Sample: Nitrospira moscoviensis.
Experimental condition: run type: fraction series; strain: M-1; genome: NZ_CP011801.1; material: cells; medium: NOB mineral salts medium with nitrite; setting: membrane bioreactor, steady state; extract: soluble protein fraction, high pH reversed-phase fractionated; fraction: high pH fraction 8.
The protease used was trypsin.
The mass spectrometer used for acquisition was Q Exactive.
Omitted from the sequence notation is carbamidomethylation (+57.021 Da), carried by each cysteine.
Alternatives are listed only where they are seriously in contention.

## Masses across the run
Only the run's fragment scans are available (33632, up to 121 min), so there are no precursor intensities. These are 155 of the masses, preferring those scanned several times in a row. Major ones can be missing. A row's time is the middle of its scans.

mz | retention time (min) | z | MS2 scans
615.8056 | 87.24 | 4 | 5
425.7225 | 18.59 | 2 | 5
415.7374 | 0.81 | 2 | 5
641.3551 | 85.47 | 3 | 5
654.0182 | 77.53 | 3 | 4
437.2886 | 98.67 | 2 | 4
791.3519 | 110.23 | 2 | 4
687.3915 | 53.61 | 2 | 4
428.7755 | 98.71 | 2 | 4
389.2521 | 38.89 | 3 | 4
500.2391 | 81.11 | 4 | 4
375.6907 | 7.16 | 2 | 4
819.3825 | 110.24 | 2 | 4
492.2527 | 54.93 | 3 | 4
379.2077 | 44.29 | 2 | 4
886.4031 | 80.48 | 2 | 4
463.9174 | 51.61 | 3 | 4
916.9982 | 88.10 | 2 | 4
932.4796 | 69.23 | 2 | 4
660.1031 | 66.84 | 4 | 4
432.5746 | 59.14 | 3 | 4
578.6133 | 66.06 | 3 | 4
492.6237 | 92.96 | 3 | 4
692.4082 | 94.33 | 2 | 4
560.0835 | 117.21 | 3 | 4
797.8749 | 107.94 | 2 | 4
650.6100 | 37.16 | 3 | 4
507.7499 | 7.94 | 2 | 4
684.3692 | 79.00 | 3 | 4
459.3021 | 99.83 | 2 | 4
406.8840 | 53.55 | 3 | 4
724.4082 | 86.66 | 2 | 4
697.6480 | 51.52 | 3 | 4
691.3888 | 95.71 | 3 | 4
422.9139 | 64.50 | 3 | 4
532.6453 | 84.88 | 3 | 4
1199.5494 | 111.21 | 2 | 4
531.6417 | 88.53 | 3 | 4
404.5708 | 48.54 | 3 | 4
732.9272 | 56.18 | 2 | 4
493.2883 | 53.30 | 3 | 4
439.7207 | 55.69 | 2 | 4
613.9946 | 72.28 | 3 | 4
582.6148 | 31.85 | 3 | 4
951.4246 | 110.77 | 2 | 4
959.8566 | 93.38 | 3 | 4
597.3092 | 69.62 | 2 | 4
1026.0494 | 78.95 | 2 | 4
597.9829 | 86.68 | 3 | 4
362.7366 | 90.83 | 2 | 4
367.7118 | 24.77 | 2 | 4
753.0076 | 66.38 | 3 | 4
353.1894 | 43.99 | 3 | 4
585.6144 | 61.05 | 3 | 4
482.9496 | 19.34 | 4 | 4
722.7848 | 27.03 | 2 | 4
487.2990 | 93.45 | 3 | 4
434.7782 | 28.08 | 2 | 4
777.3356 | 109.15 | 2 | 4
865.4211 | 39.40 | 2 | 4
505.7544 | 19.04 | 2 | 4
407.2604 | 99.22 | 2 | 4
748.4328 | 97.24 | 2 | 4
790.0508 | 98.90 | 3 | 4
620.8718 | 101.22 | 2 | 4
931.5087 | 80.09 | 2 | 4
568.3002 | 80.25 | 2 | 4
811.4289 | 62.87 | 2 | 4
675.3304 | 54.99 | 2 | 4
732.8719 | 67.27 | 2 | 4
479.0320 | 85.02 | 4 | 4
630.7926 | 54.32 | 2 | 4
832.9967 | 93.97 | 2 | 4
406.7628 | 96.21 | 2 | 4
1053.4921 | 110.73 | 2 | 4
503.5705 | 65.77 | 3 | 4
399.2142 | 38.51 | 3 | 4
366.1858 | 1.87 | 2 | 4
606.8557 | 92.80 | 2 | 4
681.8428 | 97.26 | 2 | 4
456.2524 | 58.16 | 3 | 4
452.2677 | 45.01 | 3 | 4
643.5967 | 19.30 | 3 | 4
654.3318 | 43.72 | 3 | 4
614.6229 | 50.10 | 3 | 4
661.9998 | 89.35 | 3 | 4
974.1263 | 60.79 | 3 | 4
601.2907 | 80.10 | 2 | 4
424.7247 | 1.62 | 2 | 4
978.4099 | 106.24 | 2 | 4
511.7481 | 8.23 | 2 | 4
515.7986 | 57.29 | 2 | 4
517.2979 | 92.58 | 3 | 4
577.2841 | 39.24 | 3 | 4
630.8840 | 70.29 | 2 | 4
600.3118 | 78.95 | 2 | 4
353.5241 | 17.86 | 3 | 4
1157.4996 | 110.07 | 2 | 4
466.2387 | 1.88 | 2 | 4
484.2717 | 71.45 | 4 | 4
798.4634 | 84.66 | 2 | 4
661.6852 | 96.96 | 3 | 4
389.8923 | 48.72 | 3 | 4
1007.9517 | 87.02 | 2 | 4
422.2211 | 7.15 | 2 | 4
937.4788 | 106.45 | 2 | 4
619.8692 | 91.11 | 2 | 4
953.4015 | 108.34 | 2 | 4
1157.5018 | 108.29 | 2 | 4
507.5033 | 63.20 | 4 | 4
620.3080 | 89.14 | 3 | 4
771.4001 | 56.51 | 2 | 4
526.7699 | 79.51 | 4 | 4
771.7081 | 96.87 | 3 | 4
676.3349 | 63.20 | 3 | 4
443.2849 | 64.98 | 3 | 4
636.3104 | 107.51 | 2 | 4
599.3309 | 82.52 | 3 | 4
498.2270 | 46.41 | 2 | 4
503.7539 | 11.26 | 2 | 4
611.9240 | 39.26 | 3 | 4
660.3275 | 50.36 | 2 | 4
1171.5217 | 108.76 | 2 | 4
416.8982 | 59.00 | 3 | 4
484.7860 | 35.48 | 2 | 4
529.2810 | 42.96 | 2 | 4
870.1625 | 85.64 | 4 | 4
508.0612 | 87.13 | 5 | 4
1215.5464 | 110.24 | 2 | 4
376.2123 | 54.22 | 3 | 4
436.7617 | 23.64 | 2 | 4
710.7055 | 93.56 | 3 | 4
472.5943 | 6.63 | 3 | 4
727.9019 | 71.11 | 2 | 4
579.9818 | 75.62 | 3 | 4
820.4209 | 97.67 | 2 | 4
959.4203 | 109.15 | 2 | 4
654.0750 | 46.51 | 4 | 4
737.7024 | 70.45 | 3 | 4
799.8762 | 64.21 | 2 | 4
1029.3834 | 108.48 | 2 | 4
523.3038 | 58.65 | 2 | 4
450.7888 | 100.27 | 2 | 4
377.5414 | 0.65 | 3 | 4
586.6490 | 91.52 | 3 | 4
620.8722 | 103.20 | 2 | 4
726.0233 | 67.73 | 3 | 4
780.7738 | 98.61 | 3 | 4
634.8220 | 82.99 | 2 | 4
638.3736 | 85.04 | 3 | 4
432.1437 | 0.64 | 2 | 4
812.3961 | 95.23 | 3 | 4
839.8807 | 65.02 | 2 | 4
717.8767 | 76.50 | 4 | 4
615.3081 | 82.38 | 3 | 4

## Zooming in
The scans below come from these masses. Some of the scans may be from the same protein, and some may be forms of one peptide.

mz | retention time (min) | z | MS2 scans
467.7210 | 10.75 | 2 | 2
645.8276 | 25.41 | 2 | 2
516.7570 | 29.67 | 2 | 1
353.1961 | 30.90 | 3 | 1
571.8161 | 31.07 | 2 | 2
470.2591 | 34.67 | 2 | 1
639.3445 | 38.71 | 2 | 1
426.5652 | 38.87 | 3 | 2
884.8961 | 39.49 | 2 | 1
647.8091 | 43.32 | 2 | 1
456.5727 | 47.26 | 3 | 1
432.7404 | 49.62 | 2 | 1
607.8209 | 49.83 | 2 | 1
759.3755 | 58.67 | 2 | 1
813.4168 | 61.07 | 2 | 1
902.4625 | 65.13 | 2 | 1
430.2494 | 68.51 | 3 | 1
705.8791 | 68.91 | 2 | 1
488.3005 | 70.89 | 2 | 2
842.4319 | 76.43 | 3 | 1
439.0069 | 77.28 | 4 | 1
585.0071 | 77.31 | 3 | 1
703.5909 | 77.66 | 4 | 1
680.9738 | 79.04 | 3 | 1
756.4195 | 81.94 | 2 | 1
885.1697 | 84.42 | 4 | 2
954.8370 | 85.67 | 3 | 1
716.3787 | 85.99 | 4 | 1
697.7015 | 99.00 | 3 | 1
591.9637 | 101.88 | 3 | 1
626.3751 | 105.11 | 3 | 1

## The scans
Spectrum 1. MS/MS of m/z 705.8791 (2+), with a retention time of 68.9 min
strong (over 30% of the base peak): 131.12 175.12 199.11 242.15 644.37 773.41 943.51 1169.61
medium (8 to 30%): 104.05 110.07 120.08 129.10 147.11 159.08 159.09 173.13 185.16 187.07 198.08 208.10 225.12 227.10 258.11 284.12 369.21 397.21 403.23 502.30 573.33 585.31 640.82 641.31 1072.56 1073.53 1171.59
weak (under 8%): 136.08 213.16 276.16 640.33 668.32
Proposed peptide: LQPEGLEAAVLDR
ID confidence: 99%
Protein: Proteasome subunit alpha (prcA, A0A0K2GH61)
Peak identities: {"175.12": "y1", "403.23": "y3", "502.30": "y4", "573.33": "y5", "644.37": "y6", "773.41": "y7", "943.51": "y9", "1072.56": "y10", "1169.61": "y11", "585.31": "y11(2+)", "242.15": "b2", "640.33": "y12-H2O(2+)", "640.82": "y12-NH3(2+)", "225.12": "b2-NH3", "159.08": "internal EG-CO", "185.16": "internal VL-CO", "187.07": "internal EG", "199.11": "internal PE-CO", "213.16": "internal VL", "227.10": "internal PE", "284.12": "internal PEG", "397.21": "internal PEGL"}

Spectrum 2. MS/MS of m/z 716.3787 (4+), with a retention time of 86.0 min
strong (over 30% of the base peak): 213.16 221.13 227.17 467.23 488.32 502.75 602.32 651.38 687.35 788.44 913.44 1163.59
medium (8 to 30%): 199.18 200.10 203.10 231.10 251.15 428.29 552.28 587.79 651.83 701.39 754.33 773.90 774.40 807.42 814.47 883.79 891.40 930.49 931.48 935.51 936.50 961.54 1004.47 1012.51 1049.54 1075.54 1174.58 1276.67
Proposed peptide: VITEADSHLHLVAQALNNFHYTVLR via the M+1 peak
ID confidence: 90%
Protein: Rhodanese domain-containing protein (NITMOv2_1005, A0A0K2GA36)
Peak identities: {"488.32": "y4", "651.38": "y5", "788.44": "y6", "935.51": "y7", "1049.54": "y8", "1163.59": "y9", "1276.67": "y10", "773.90": "y13(2+)", "883.79": "y23(3+)", "213.16": "b2", "552.28": "b10(2+)", "774.40": "y13(2+) iso1"}

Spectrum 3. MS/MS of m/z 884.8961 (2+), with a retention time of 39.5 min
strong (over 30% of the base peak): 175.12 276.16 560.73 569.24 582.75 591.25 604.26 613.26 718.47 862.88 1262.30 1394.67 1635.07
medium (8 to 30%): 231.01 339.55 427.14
Proposed peptide: GWM(+15.99)RGGGEEFLPCTR
ID confidence: 45%
Protein: Uncharacterized protein (NITMOv2_1151, A0A0K2GAF1), if the peptide is right
Peak identities: {"175.12": "y1", "276.16": "y2", "604.26": "b5"}

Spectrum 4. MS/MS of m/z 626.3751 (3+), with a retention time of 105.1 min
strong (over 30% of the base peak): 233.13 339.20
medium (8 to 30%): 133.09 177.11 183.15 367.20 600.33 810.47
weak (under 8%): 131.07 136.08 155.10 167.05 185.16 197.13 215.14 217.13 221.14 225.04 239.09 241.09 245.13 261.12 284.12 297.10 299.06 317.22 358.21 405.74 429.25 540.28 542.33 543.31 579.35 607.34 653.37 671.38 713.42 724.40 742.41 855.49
Proposed peptide: ELAPFIALLVPIGPELGK
ID confidence: 90%
Protein: Rhodanese domain-containing protein (NITMOv2_1005, A0A0K2GA36)
Peak identities: {"317.22": "y3", "543.31": "y5", "600.33": "y6", "713.42": "y7", "810.47": "y8", "405.74": "y8(2+)", "671.38": "b6", "742.41": "b7", "855.49": "b8", "540.28": "b5-H2O", "653.37": "b6-H2O", "724.40": "b7-H2O", "215.14": "a2"}

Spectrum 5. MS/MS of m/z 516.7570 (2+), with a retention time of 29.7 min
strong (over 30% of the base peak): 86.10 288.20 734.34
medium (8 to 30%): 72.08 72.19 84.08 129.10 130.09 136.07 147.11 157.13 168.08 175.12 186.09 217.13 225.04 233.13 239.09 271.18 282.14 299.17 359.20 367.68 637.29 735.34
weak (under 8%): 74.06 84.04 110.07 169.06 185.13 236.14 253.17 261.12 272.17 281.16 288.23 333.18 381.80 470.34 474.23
Proposed peptide: QGIPYDSPR
ID confidence: 99%
Protein: Vitamin B12-dependent ribonucleotide reductase (nrdJ, A0A0K2GCN6)
Peak identities: {"175.12": "y1", "272.17": "y2", "359.20": "y3", "474.23": "y4", "637.29": "y5", "734.34": "y6", "367.68": "y6(2+)", "186.09": "b2", "299.17": "b3", "168.08": "b2-H2O", "169.06": "b2-NH3", "281.16": "b3-H2O", "282.14": "b3-NH3", "271.18": "a3", "233.13": "internal PY-CO", "261.12": "internal PY", "84.04": "immonium Q-NH3", "86.10": "immonium L/I", "136.07": "immonium Y"}

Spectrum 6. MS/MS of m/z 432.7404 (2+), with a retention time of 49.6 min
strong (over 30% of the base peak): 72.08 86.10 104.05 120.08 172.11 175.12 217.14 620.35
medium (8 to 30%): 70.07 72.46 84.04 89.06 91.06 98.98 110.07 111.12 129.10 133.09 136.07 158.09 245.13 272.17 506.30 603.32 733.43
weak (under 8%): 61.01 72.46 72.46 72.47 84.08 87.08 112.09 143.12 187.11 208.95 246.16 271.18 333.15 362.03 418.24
Proposed peptide: MLNAFLR
ID confidence: 99%
Protein: Ribosomal protein S23 (NITMOv2_3481, A0A0K2GFZ1)
Peak identities: {"175.12": "y1", "506.30": "y4", "620.35": "y5", "733.43": "y6", "245.13": "b2", "158.09": "y1-NH3", "271.18": "y2-NH3", "418.24": "y3-NH3", "603.32": "y5-NH3", "217.14": "a2", "333.15": "internal NAF", "86.10": "immonium L/I", "104.05": "immonium M", "112.09": "immonium R-NH3", "120.08": "immonium F"}

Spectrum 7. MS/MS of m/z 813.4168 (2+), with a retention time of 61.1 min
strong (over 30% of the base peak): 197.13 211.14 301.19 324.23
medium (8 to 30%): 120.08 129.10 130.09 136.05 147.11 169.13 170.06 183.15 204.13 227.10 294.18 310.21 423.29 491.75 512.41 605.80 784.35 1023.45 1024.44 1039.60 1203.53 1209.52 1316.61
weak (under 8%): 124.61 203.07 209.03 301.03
Proposed peptide: VPLLYQQSACATFK
ID confidence: 90%
Protein: Type 2 DNA topoisomerase 6 subunit B (top6B, A0A0K2GCK6)
Peak identities: {"147.11": "y1", "294.18": "y2", "784.35": "y7", "1203.53": "y10", "1316.61": "y11", "197.13": "b2", "310.21": "b3", "423.29": "b4", "129.10": "y1-H2O", "130.09": "y1-NH3", "1023.45": "y9-NH3", "169.13": "a2", "324.23": "internal PLL", "120.08": "immonium F"}

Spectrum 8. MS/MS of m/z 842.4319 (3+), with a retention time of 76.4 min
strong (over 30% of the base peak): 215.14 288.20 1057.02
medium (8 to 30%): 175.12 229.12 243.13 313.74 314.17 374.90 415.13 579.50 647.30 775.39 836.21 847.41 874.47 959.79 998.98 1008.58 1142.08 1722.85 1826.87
Proposed peptide: ELAVTYLDRYDLAQVKEDDLR
ID confidence: 90%
Protein: Vitamin B12-dependent ribonucleotide reductase (nrdJ, A0A0K2GCN6)
Peak identities: {"175.12": "y1", "288.20": "y2", "647.30": "y5", "775.39": "y6", "874.47": "y7", "1057.02": "y17(2+)", "1142.08": "y19(2+)", "243.13": "b2", "314.17": "b3", "215.14": "a2", "229.12": "internal LD"}

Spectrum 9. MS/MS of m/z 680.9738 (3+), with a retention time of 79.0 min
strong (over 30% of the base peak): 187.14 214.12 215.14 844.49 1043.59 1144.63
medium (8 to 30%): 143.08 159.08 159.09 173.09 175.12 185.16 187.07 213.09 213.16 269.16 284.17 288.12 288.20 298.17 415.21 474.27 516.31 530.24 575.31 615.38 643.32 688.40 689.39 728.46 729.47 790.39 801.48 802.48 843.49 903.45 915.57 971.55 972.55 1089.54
Proposed peptide: TGEYEDGTVGEIFLDMHK
ID confidence: 90%
Protein: Vitamin B12-dependent ribonucleotide reductase (nrdJ, A0A0K2GCN6)
Peak identities: {"284.17": "y2", "415.21": "y3", "530.24": "y4", "643.32": "y5", "790.39": "y6", "1089.54": "y9", "159.08": "b2", "288.12": "b3"}
Another precursor seems to contribute: TLTAQDIVEVIR, 2+, precursor 679.39. Ions: y1 175.12, b2 215.14, y2 288.20, y4 516.31, y5 615.38, y6 728.46, y7 843.49, y8 971.55

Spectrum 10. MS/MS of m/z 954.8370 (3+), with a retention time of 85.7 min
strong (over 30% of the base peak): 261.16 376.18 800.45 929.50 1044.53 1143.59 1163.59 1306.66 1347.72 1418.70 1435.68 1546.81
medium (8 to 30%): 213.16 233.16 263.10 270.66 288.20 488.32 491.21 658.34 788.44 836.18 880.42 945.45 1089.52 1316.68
Proposed peptide: VITEADSHLHLVAQALNNFHYTVLR via the M+1 peak
ID confidence: 90%
Protein: Rhodanese domain-containing protein (NITMOv2_1005, A0A0K2GA36)
Peak identities: {"288.20": "y2", "488.32": "y4", "788.44": "y6", "1163.59": "y9", "1347.72": "y11", "1546.81": "y13", "213.16": "b2", "658.34": "b12(2+)", "1316.68": "y23-NH3(2+)"}

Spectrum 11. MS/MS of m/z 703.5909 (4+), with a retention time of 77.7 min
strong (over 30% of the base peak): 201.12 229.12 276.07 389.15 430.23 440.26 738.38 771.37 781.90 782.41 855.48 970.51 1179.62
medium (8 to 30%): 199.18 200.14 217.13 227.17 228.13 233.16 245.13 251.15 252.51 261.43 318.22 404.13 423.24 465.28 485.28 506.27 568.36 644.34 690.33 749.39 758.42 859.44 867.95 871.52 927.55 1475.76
Proposed peptide: DIQCDLFGGAATSPGTHIDWTKPPAR
ID confidence: 90%
Protein: Rhodanese domain-containing protein (NITMOv2_1005, A0A0K2GA36)
Peak identities: {"440.26": "y4", "568.36": "y5", "855.48": "y7", "970.51": "y8", "1475.76": "y13", "738.38": "y13(2+)", "781.90": "y14(2+)", "867.95": "y16(2+)", "229.12": "b2", "423.24": "y4-NH3", "859.44": "y16-NH3(2+)", "201.12": "a2", "251.15": "internal HI", "276.07": "internal CD", "389.15": "internal CDL", "506.27": "internal PGTHI", "782.41": "y14(2+) iso1"}

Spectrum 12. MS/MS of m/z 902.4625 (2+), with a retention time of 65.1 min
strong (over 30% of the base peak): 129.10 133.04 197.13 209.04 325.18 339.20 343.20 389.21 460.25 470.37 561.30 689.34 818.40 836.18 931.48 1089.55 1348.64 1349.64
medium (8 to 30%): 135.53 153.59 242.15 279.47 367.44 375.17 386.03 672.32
Proposed peptide: AAVTLCVSALEQTANQK
ID confidence: 99%
Protein: Proteasome subunit alpha (prcA, A0A0K2GH61)
Peak identities: {"389.21": "y3", "460.25": "y4", "561.30": "y5", "818.40": "y7", "931.48": "y8", "1089.55": "y10", "1348.64": "y12", "242.15": "b3", "343.20": "b4", "129.10": "y1-H2O", "325.18": "b4-H2O", "375.17": "internal TLC", "133.04": "immonium C(cam)", "1349.64": "y12 iso1"}

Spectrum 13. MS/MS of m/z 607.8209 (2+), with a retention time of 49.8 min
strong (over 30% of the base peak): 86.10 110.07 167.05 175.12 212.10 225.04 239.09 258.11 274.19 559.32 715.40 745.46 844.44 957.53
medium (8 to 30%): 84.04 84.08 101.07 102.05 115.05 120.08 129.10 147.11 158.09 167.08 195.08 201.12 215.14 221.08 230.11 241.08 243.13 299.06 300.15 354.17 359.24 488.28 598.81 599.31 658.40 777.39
Proposed peptide: QELEGVAELAR
ID confidence: 99%
Protein: Aminotransferase (NITMOv2_4823, A0A0K2GJS5)
Peak identities: {"175.12": "y1", "359.24": "y3", "488.28": "y4", "559.32": "y5", "715.40": "y7", "844.44": "y8", "957.53": "y9", "258.11": "b2", "158.09": "y1-NH3", "241.08": "b2-NH3", "354.17": "b3-NH3", "101.07": "a1", "230.11": "a2", "598.81": "precursor-H2O(2+)", "599.31": "precursor-NH3(2+)", "215.14": "internal EL-CO", "243.13": "internal EL", "300.15": "internal LEG", "84.04": "immonium E-H2O", "86.10": "immonium L/I", "102.05": "immonium E"}

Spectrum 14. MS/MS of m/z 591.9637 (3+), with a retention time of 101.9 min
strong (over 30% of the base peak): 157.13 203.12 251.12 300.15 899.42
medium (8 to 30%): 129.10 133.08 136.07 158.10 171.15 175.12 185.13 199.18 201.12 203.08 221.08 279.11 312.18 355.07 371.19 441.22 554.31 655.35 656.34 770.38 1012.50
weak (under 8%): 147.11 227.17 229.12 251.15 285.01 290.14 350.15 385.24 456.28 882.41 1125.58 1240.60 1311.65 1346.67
Proposed peptide: FMALADLLEDTLEHR
ID confidence: 99%
Protein: a variant or close relative of Polymerase nucleotidyl transferase domain-containing protein (NITMOv2_3208, A0A0K2GG52)
Peak identities: {"175.12": "y1", "312.18": "y2", "441.22": "y3", "554.31": "y4", "655.35": "y5", "770.38": "y6", "899.42": "y7", "1012.50": "y8", "1125.58": "y9", "1240.60": "y10", "1311.65": "y11", "279.11": "b2", "350.15": "b3", "251.12": "a2", "157.13": "internal AL-CO", "185.13": "internal AL", "199.18": "internal LL-CO", "201.12": "internal DL-CO", "203.08": "internal MA", "227.17": "internal LL", "229.12": "internal DL", "300.15": "internal LAD", "371.19": "internal ALAD"}

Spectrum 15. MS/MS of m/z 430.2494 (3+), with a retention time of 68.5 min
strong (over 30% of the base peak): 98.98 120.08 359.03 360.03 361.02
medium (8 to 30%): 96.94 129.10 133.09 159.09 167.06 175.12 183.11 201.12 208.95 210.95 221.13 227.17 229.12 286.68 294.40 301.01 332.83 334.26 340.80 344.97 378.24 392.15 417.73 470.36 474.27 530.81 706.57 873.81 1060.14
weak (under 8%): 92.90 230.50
Proposed peptide: LDLLFDAGLRR
ID confidence: 99%
Protein: Rhodanese domain-containing protein (NITMOv2_1005, A0A0K2GA36)
Peak identities: {"175.12": "y1", "286.68": "y5(2+)", "417.73": "y7(2+)", "474.27": "y8(2+)", "530.81": "y9(2+)", "229.12": "b2", "201.12": "a2", "120.08": "immonium F"}

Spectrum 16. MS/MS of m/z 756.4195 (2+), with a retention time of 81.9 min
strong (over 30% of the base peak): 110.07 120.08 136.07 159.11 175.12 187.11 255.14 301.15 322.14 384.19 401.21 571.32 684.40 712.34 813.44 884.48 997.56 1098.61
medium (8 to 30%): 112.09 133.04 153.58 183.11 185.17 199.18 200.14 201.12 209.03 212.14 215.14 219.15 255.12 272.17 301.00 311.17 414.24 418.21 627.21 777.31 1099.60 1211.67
Proposed peptide: SVNLTLAELGLPER
ID confidence: 99%
Protein: phosphoglycolate phosphatase (NITMOv2_4604, A0A0K2GJ61)
Peak identities: {"175.12": "y1", "401.21": "y3", "571.32": "y5", "684.40": "y6", "813.44": "y7", "884.48": "y8", "997.56": "y9", "1098.61": "y10", "187.11": "b2", "301.15": "b3", "414.24": "b4", "384.19": "y3-NH3", "159.11": "a2", "215.14": "internal LT", "112.09": "immonium R-NH3"}

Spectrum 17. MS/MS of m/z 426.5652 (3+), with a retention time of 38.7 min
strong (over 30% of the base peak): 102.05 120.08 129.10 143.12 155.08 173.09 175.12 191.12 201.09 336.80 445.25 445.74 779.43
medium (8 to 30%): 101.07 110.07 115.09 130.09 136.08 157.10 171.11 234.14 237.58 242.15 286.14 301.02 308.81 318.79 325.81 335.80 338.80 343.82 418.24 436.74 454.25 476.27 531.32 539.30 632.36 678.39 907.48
Proposed peptide: AEAVQTFLKDR
ID confidence: 99%
Protein: Proteasome subunit alpha (prcA, A0A0K2GH61)
Peak identities: {"175.12": "y1", "418.24": "y3", "531.32": "y4", "678.39": "y5", "779.43": "y6", "907.48": "y7", "454.25": "y7(2+)", "539.30": "y9(2+)", "201.09": "b2", "445.25": "y7-H2O(2+)", "445.74": "y7-NH3(2+)", "173.09": "a2", "143.12": "internal AV-CO", "171.11": "internal AV", "101.07": "immonium Q", "102.05": "immonium E", "120.08": "immonium F"}

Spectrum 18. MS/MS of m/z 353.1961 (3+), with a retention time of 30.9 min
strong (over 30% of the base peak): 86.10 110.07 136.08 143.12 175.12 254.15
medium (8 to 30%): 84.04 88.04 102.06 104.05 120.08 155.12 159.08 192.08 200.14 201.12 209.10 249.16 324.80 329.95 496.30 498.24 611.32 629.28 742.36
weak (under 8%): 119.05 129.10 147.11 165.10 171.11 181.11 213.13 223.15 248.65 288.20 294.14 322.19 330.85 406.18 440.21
Proposed peptide: YIAVDAHIR
ID confidence: 99%
Protein: Vitamin B12-dependent ribonucleotide reductase (nrdJ, A0A0K2GCN6)
Peak identities: {"175.12": "y1", "288.20": "y2", "213.13": "y3(2+)", "496.30": "y4", "248.65": "y4(2+)", "611.32": "y5", "249.16": "a2", "143.12": "internal AV-CO", "171.11": "internal AV", "181.11": "internal AH-CO", "209.10": "internal AH", "322.19": "internal AHI", "86.10": "immonium L/I", "88.04": "immonium D", "110.07": "immonium H", "136.08": "immonium Y"}

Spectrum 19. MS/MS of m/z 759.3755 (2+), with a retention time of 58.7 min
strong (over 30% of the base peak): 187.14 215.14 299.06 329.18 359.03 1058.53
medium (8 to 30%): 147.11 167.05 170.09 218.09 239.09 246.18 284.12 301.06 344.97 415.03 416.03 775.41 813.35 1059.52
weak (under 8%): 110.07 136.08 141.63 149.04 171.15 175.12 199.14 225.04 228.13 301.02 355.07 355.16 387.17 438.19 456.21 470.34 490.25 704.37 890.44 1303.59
Proposed peptide: TINMPADATLEDVK
ID confidence: 99%
Protein: Vitamin B12-dependent ribonucleotide reductase (nrdJ, A0A0K2GCN6)
Peak identities: {"147.11": "y1", "246.18": "y2", "490.25": "y4", "775.41": "y7", "890.44": "y8", "1058.53": "y10", "215.14": "b2", "329.18": "b3", "187.14": "a2", "228.13": "internal IN", "284.12": "internal PAD", "355.16": "internal PADA", "456.21": "internal PADAT"}

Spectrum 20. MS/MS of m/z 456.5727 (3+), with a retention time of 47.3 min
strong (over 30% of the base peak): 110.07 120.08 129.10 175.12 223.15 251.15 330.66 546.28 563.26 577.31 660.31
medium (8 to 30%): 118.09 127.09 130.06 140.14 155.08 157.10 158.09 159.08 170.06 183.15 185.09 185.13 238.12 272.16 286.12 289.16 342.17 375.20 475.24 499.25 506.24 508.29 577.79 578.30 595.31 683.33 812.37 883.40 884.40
Proposed peptide: HISVASLPGMAER
ID confidence: 99%
Protein: Aminotransferase (NITMOv2_4823, A0A0K2GJS5)
Peak identities: {"175.12": "y1", "375.20": "y3", "506.24": "y4", "563.26": "y5", "660.31": "y6", "330.66": "y6(2+)", "251.15": "b2", "508.29": "b5", "595.31": "b6", "158.09": "y1-NH3", "577.31": "b6-H2O", "289.16": "b6-H2O(2+)", "223.15": "a2", "127.09": "internal PG-CO", "155.08": "internal PG", "159.08": "internal AS", "272.16": "internal ASL", "286.12": "internal PGM", "110.07": "immonium H"}

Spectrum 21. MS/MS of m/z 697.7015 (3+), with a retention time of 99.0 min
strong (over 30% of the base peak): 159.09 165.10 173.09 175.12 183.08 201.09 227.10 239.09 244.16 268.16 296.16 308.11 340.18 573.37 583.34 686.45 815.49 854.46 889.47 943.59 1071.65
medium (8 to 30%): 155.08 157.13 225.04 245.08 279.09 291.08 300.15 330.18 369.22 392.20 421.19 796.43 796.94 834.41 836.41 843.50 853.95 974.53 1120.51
Proposed peptide: EAIADYDEIQKEITLALR
ID confidence: 99%
Protein: Type 2 DNA topoisomerase 6 subunit B (top6B, A0A0K2GCK6)
Peak identities: {"175.12": "y1", "573.37": "y5", "686.45": "y6", "815.49": "y7", "943.59": "y8", "1071.65": "y9", "796.43": "y13(2+)", "853.95": "y14(2+)", "889.47": "y15(2+)", "201.09": "b2", "183.08": "b2-H2O", "296.16": "b3-H2O", "173.09": "a2", "300.15": "internal IAD", "796.94": "y13(2+) iso1", "854.46": "y14(2+) iso1"}
Another precursor seems to contribute: FCLMFLPEIPK, 2+, precursor 697.86. Ions: y2 244.16, b2 308.11, b3 421.19, y5 583.34, y7 843.50, y8 974.53

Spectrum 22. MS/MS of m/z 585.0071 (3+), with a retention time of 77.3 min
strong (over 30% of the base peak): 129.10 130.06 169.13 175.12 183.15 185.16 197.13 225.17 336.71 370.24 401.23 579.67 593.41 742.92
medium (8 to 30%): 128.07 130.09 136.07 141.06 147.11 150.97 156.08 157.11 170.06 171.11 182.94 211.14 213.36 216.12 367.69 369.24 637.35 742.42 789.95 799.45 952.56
Proposed peptide: RLPILPFDELRLDR
ID confidence: 90%
Protein: Rhodanese domain-containing protein (NITMOv2_1005, A0A0K2GA36)
Peak identities: {"175.12": "y1", "336.71": "y5(2+)", "401.23": "y6(2+)", "637.35": "y10(2+)", "742.42": "y12(2+)", "593.41": "b5", "952.56": "b8", "789.95": "b13(2+)", "157.11": "y1-H2O", "742.92": "y12(2+) iso1"}

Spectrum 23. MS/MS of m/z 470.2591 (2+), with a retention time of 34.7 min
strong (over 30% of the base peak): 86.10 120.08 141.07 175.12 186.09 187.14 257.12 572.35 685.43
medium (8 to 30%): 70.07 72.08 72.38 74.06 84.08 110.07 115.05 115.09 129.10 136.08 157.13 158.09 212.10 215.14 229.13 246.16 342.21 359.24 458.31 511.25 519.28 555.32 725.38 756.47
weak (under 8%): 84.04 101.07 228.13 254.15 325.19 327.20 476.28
Proposed peptide: TITIGGYSK
ID confidence: 90%
Protein: Aminotransferase (NITMOv2_4823, A0A0K2GJS5)
Peak identities: {"511.25": "y5", "725.38": "y7", "215.14": "b2", "129.10": "y1-H2O", "74.06": "a1", "187.14": "a2", "228.13": "internal IGG", "84.08": "immonium K-NH3", "86.10": "immonium L/I", "136.08": "immonium Y"}

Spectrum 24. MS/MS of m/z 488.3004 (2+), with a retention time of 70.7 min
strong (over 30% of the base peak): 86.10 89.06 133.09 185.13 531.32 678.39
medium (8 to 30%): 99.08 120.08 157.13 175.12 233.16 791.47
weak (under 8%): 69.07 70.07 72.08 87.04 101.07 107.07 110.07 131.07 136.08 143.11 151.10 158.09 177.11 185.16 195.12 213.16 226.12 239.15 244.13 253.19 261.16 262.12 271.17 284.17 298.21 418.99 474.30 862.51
Proposed peptide: LALFGSVLR
ID confidence: 99%
Protein: Polymerase nucleotidyl transferase domain-containing protein (NITMOv2_3208, A0A0K2GG52)
Peak identities: {"175.12": "y1", "474.30": "y4", "531.32": "y5", "678.39": "y6", "791.47": "y7", "862.51": "y8", "185.13": "b2", "298.21": "b3", "158.09": "y1-NH3", "271.17": "y2-NH3", "157.13": "a2", "185.16": "internal VL-CO", "213.16": "internal VL", "226.12": "internal GSV-H2O", "233.16": "internal LF-CO", "244.13": "internal GSV", "261.16": "internal LF", "72.08": "immonium V", "86.10": "immonium L/I", "120.08": "immonium F"}

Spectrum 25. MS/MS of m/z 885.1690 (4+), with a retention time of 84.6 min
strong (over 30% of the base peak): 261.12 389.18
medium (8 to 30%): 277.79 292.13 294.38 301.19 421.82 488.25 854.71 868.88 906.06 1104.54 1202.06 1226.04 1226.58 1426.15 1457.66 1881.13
Proposed peptide: unknown

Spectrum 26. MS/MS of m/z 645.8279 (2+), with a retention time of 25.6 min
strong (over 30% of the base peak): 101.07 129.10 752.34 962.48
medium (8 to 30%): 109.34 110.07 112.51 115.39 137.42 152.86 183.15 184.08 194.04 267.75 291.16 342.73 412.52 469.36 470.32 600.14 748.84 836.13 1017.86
Proposed peptide: LSQPLSASTDSGK
ID confidence: 90%
Protein: Vitamin B12-dependent ribonucleotide reductase (nrdJ, A0A0K2GCN6)
Peak identities: {"291.16": "y3", "752.34": "y8", "962.48": "y10", "129.10": "y1-H2O", "101.07": "immonium Q"}

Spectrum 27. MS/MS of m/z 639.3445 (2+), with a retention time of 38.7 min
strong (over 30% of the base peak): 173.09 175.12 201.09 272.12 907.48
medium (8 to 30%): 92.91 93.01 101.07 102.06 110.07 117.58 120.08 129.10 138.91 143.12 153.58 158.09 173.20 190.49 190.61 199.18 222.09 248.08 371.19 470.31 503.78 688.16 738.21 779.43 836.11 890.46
Same neutral mass as scan 17, at another charge and at about the same time. The peaks in common include that scan's b2, y1, y6 and y7.
Proposed peptide: AEAVQTFLKDR
ID confidence: 99%
Protein: Proteasome subunit alpha (prcA, A0A0K2GH61)
Peak identities: {"175.12": "y1", "779.43": "y6", "907.48": "y7", "503.78": "y8(2+)", "201.09": "b2", "272.12": "b3", "371.19": "b4", "158.09": "y1-NH3", "890.46": "y7-NH3", "173.09": "a2", "101.07": "immonium Q", "102.06": "immonium E", "120.08": "immonium F"}

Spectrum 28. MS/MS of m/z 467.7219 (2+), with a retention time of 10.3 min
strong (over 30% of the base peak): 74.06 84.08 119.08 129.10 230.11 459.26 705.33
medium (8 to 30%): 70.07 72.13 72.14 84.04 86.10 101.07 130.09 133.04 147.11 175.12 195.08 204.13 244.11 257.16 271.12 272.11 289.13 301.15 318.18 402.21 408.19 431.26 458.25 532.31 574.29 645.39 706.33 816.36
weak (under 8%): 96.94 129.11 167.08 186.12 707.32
Proposed peptide: TQMDGQVR
ID confidence: 99%
Protein: Rhodanese domain-containing protein (NITMOv2_1005, A0A0K2GA36)
Peak identities: {"175.12": "y1", "459.26": "y4", "574.29": "y5", "705.33": "y6", "230.11": "b2", "257.16": "y2-NH3", "816.36": "y7-NH3", "408.19": "y7-H2O(2+)", "74.06": "a1", "84.04": "immonium Q-NH3", "101.07": "immonium Q"}
Another precursor seems to contribute: CKITLNGK, 2+, precursor 467.26. Ions: y1 147.11, y2 204.13, b2 289.13, y3 318.18, b3 402.21, y4 431.26, y5 532.31, y6 645.39

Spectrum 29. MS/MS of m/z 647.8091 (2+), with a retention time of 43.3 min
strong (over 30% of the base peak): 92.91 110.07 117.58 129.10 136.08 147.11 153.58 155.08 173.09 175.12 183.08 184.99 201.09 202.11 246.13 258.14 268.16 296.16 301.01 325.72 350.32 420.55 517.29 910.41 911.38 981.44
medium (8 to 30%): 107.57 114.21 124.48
Proposed peptide: EAIADYDEIQK
ID confidence: 99%
Protein: Type 2 DNA topoisomerase 6 subunit B (top6B, A0A0K2GCK6)
Peak identities: {"147.11": "y1", "517.29": "y4", "910.41": "y7", "981.44": "y8", "201.09": "b2", "129.10": "y1-H2O", "258.14": "y2-NH3", "183.08": "b2-H2O", "296.16": "b3-H2O", "173.09": "a2", "136.08": "immonium Y"}

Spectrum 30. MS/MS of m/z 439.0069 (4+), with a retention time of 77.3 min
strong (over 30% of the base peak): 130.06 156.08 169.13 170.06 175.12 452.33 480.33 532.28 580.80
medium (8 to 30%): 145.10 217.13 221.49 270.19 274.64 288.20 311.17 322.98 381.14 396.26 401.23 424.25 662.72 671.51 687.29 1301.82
Proposed peptide: RLPILPFDELRLDR
ID confidence: 90%
Protein: Rhodanese domain-containing protein (NITMOv2_1005, A0A0K2GA36)
Peak identities: {"175.12": "y1", "401.23": "y6(2+)", "532.28": "y8(2+)", "580.80": "y9(2+)", "270.19": "b2", "480.33": "b4", "288.20": "b5-H2O(2+)", "452.33": "a4"}

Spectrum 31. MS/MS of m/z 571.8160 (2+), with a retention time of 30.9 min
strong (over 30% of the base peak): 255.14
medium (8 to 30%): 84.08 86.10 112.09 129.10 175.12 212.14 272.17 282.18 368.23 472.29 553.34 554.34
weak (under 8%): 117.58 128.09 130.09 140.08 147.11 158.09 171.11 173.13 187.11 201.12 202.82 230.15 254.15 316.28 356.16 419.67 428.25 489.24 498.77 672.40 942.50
Proposed peptide: KPGKTANSSPR
ID confidence: 35%
Protein: Putative Ap4A phosphorylase II (NITMOv2_1952, A0A0K2GBX1), if the peptide is right
Peak identities: {"175.12": "y1", "272.17": "y2", "158.09": "y1-NH3", "255.14": "y2-NH3", "498.77": "y10-H2O(2+)", "212.14": "internal KT-H2O", "230.15": "internal KT", "84.08": "immonium K-NH3", "112.09": "immonium R-NH3"}

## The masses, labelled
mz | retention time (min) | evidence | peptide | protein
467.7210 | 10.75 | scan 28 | TQMDGQVR | Rhodanese domain-containing protein (A0A0K2GA36)
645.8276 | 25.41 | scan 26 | LSQPLSASTDSGK | nrdJ
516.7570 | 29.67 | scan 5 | QGIPYDSPR | nrdJ
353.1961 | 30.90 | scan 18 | YIAVDAHIR | nrdJ
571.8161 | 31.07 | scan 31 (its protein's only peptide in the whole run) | KPGKTANSSPR (only a guess) | Putative Ap4A phosphorylase II (A0A0K2GBX1), if the peptide is right (rests on one peptide)
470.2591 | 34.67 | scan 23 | TITIGGYSK | Aminotransferase (A0A0K2GJS5)
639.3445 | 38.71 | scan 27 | AEAVQTFLKDR | prcA
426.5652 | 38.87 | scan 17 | AEAVQTFLKDR | prcA
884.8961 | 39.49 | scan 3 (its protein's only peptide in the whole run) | GWM(+15.99)RGGGEEFLPCTR (only a guess) | Uncharacterized protein (A0A0K2GAF1), if the peptide is right (rests on one peptide)
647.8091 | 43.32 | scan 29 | EAIADYDEIQK | top6B
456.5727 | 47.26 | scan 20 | HISVASLPGMAER | Aminotransferase (A0A0K2GJS5)
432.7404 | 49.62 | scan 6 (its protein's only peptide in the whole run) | MLNAFLR | Ribosomal protein S23 (A0A0K2GFZ1) (rests on one peptide)
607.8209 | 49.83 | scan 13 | QELEGVAELAR | Aminotransferase (A0A0K2GJS5)
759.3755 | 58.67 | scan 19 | TINMPADATLEDVK | nrdJ
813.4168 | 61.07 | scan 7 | VPLLYQQSACATFK | top6B
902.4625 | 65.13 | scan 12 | AAVTLCVSALEQTANQK | prcA
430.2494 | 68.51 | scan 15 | LDLLFDAGLRR | Rhodanese domain-containing protein (A0A0K2GA36)
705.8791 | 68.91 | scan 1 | LQPEGLEAAVLDR | prcA
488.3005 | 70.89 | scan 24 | LALFGSVLR | Polymerase nucleotidyl transferase domain-containing protein (A0A0K2GG52)
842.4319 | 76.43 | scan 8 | ELAVTYLDRYDLAQVKEDDLR | nrdJ
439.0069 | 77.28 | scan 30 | RLPILPFDELRLDR | Rhodanese domain-containing protein (A0A0K2GA36)
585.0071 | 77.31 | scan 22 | RLPILPFDELRLDR | Rhodanese domain-containing protein (A0A0K2GA36)
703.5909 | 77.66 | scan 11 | DIQCDLFGGAATSPGTHIDWTKPPAR | Rhodanese domain-containing protein (A0A0K2GA36)
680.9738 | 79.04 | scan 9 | TGEYEDGTVGEIFLDMHK | nrdJ
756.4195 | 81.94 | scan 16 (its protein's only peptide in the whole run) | SVNLTLAELGLPER | phosphoglycolate phosphatase (A0A0K2GJ61) (rests on one peptide)
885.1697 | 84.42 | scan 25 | no label | -
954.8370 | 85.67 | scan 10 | VITEADSHLHLVAQALNNFHYTVLR via the M+1 peak | Rhodanese domain-containing protein (A0A0K2GA36)
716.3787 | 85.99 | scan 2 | VITEADSHLHLVAQALNNFHYTVLR via the M+1 peak | Rhodanese domain-containing protein (A0A0K2GA36)
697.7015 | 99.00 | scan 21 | EAIADYDEIQKEITLALR | top6B
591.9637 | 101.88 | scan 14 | FMALADLLEDTLEHR | a variant or close relative of Polymerase nucleotidyl transferase domain-containing protein (A0A0K2GG52)
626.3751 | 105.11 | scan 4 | ELAPFIALLVPIGPELGK | Rhodanese domain-containing protein (A0A0K2GA36)

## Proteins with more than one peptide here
- Scans 1, 12, 17 and 27: 3 peptides of Proteasome subunit alpha (prcA, A0A0K2GH61). These scans cover residues 160-170 and 180-209 of its 231 residues.
- Scans 2, 4, 10, 11, 15, 22, 28 and 30: 6 peptides of Rhodanese domain-containing protein (NITMOv2_1005, A0A0K2GA36). These scans cover residues 142-155, 249-266, 294-301, 616-626, 743-768 and 836-860 of its 933 residues.
- Scans 5, 8, 9, 18, 19 and 26: 6 peptides of Vitamin B12-dependent ribonucleotide reductase (nrdJ, A0A0K2GCN6). These scans cover residues 544-552, 844-852, 868-881, 904-916, 968-985 and 1048-1068 of its 1176 residues.
- Scans 7, 21 and 29: 3 peptides of Type 2 DNA topoisomerase 6 subunit B (top6B, A0A0K2GCK6). These scans cover residues 443-456 and 499-516 of its 681 residues.
- Scans 13, 20 and 23: 3 peptides of Aminotransferase (NITMOv2_4823, A0A0K2GJS5). These scans cover residues 180-190 and 212-233 of its 386 residues.
- Scans 14 and 24: 2 peptides of Polymerase nucleotidyl transferase domain-containing protein (NITMOv2_3208, A0A0K2GG52) or of its close relatives.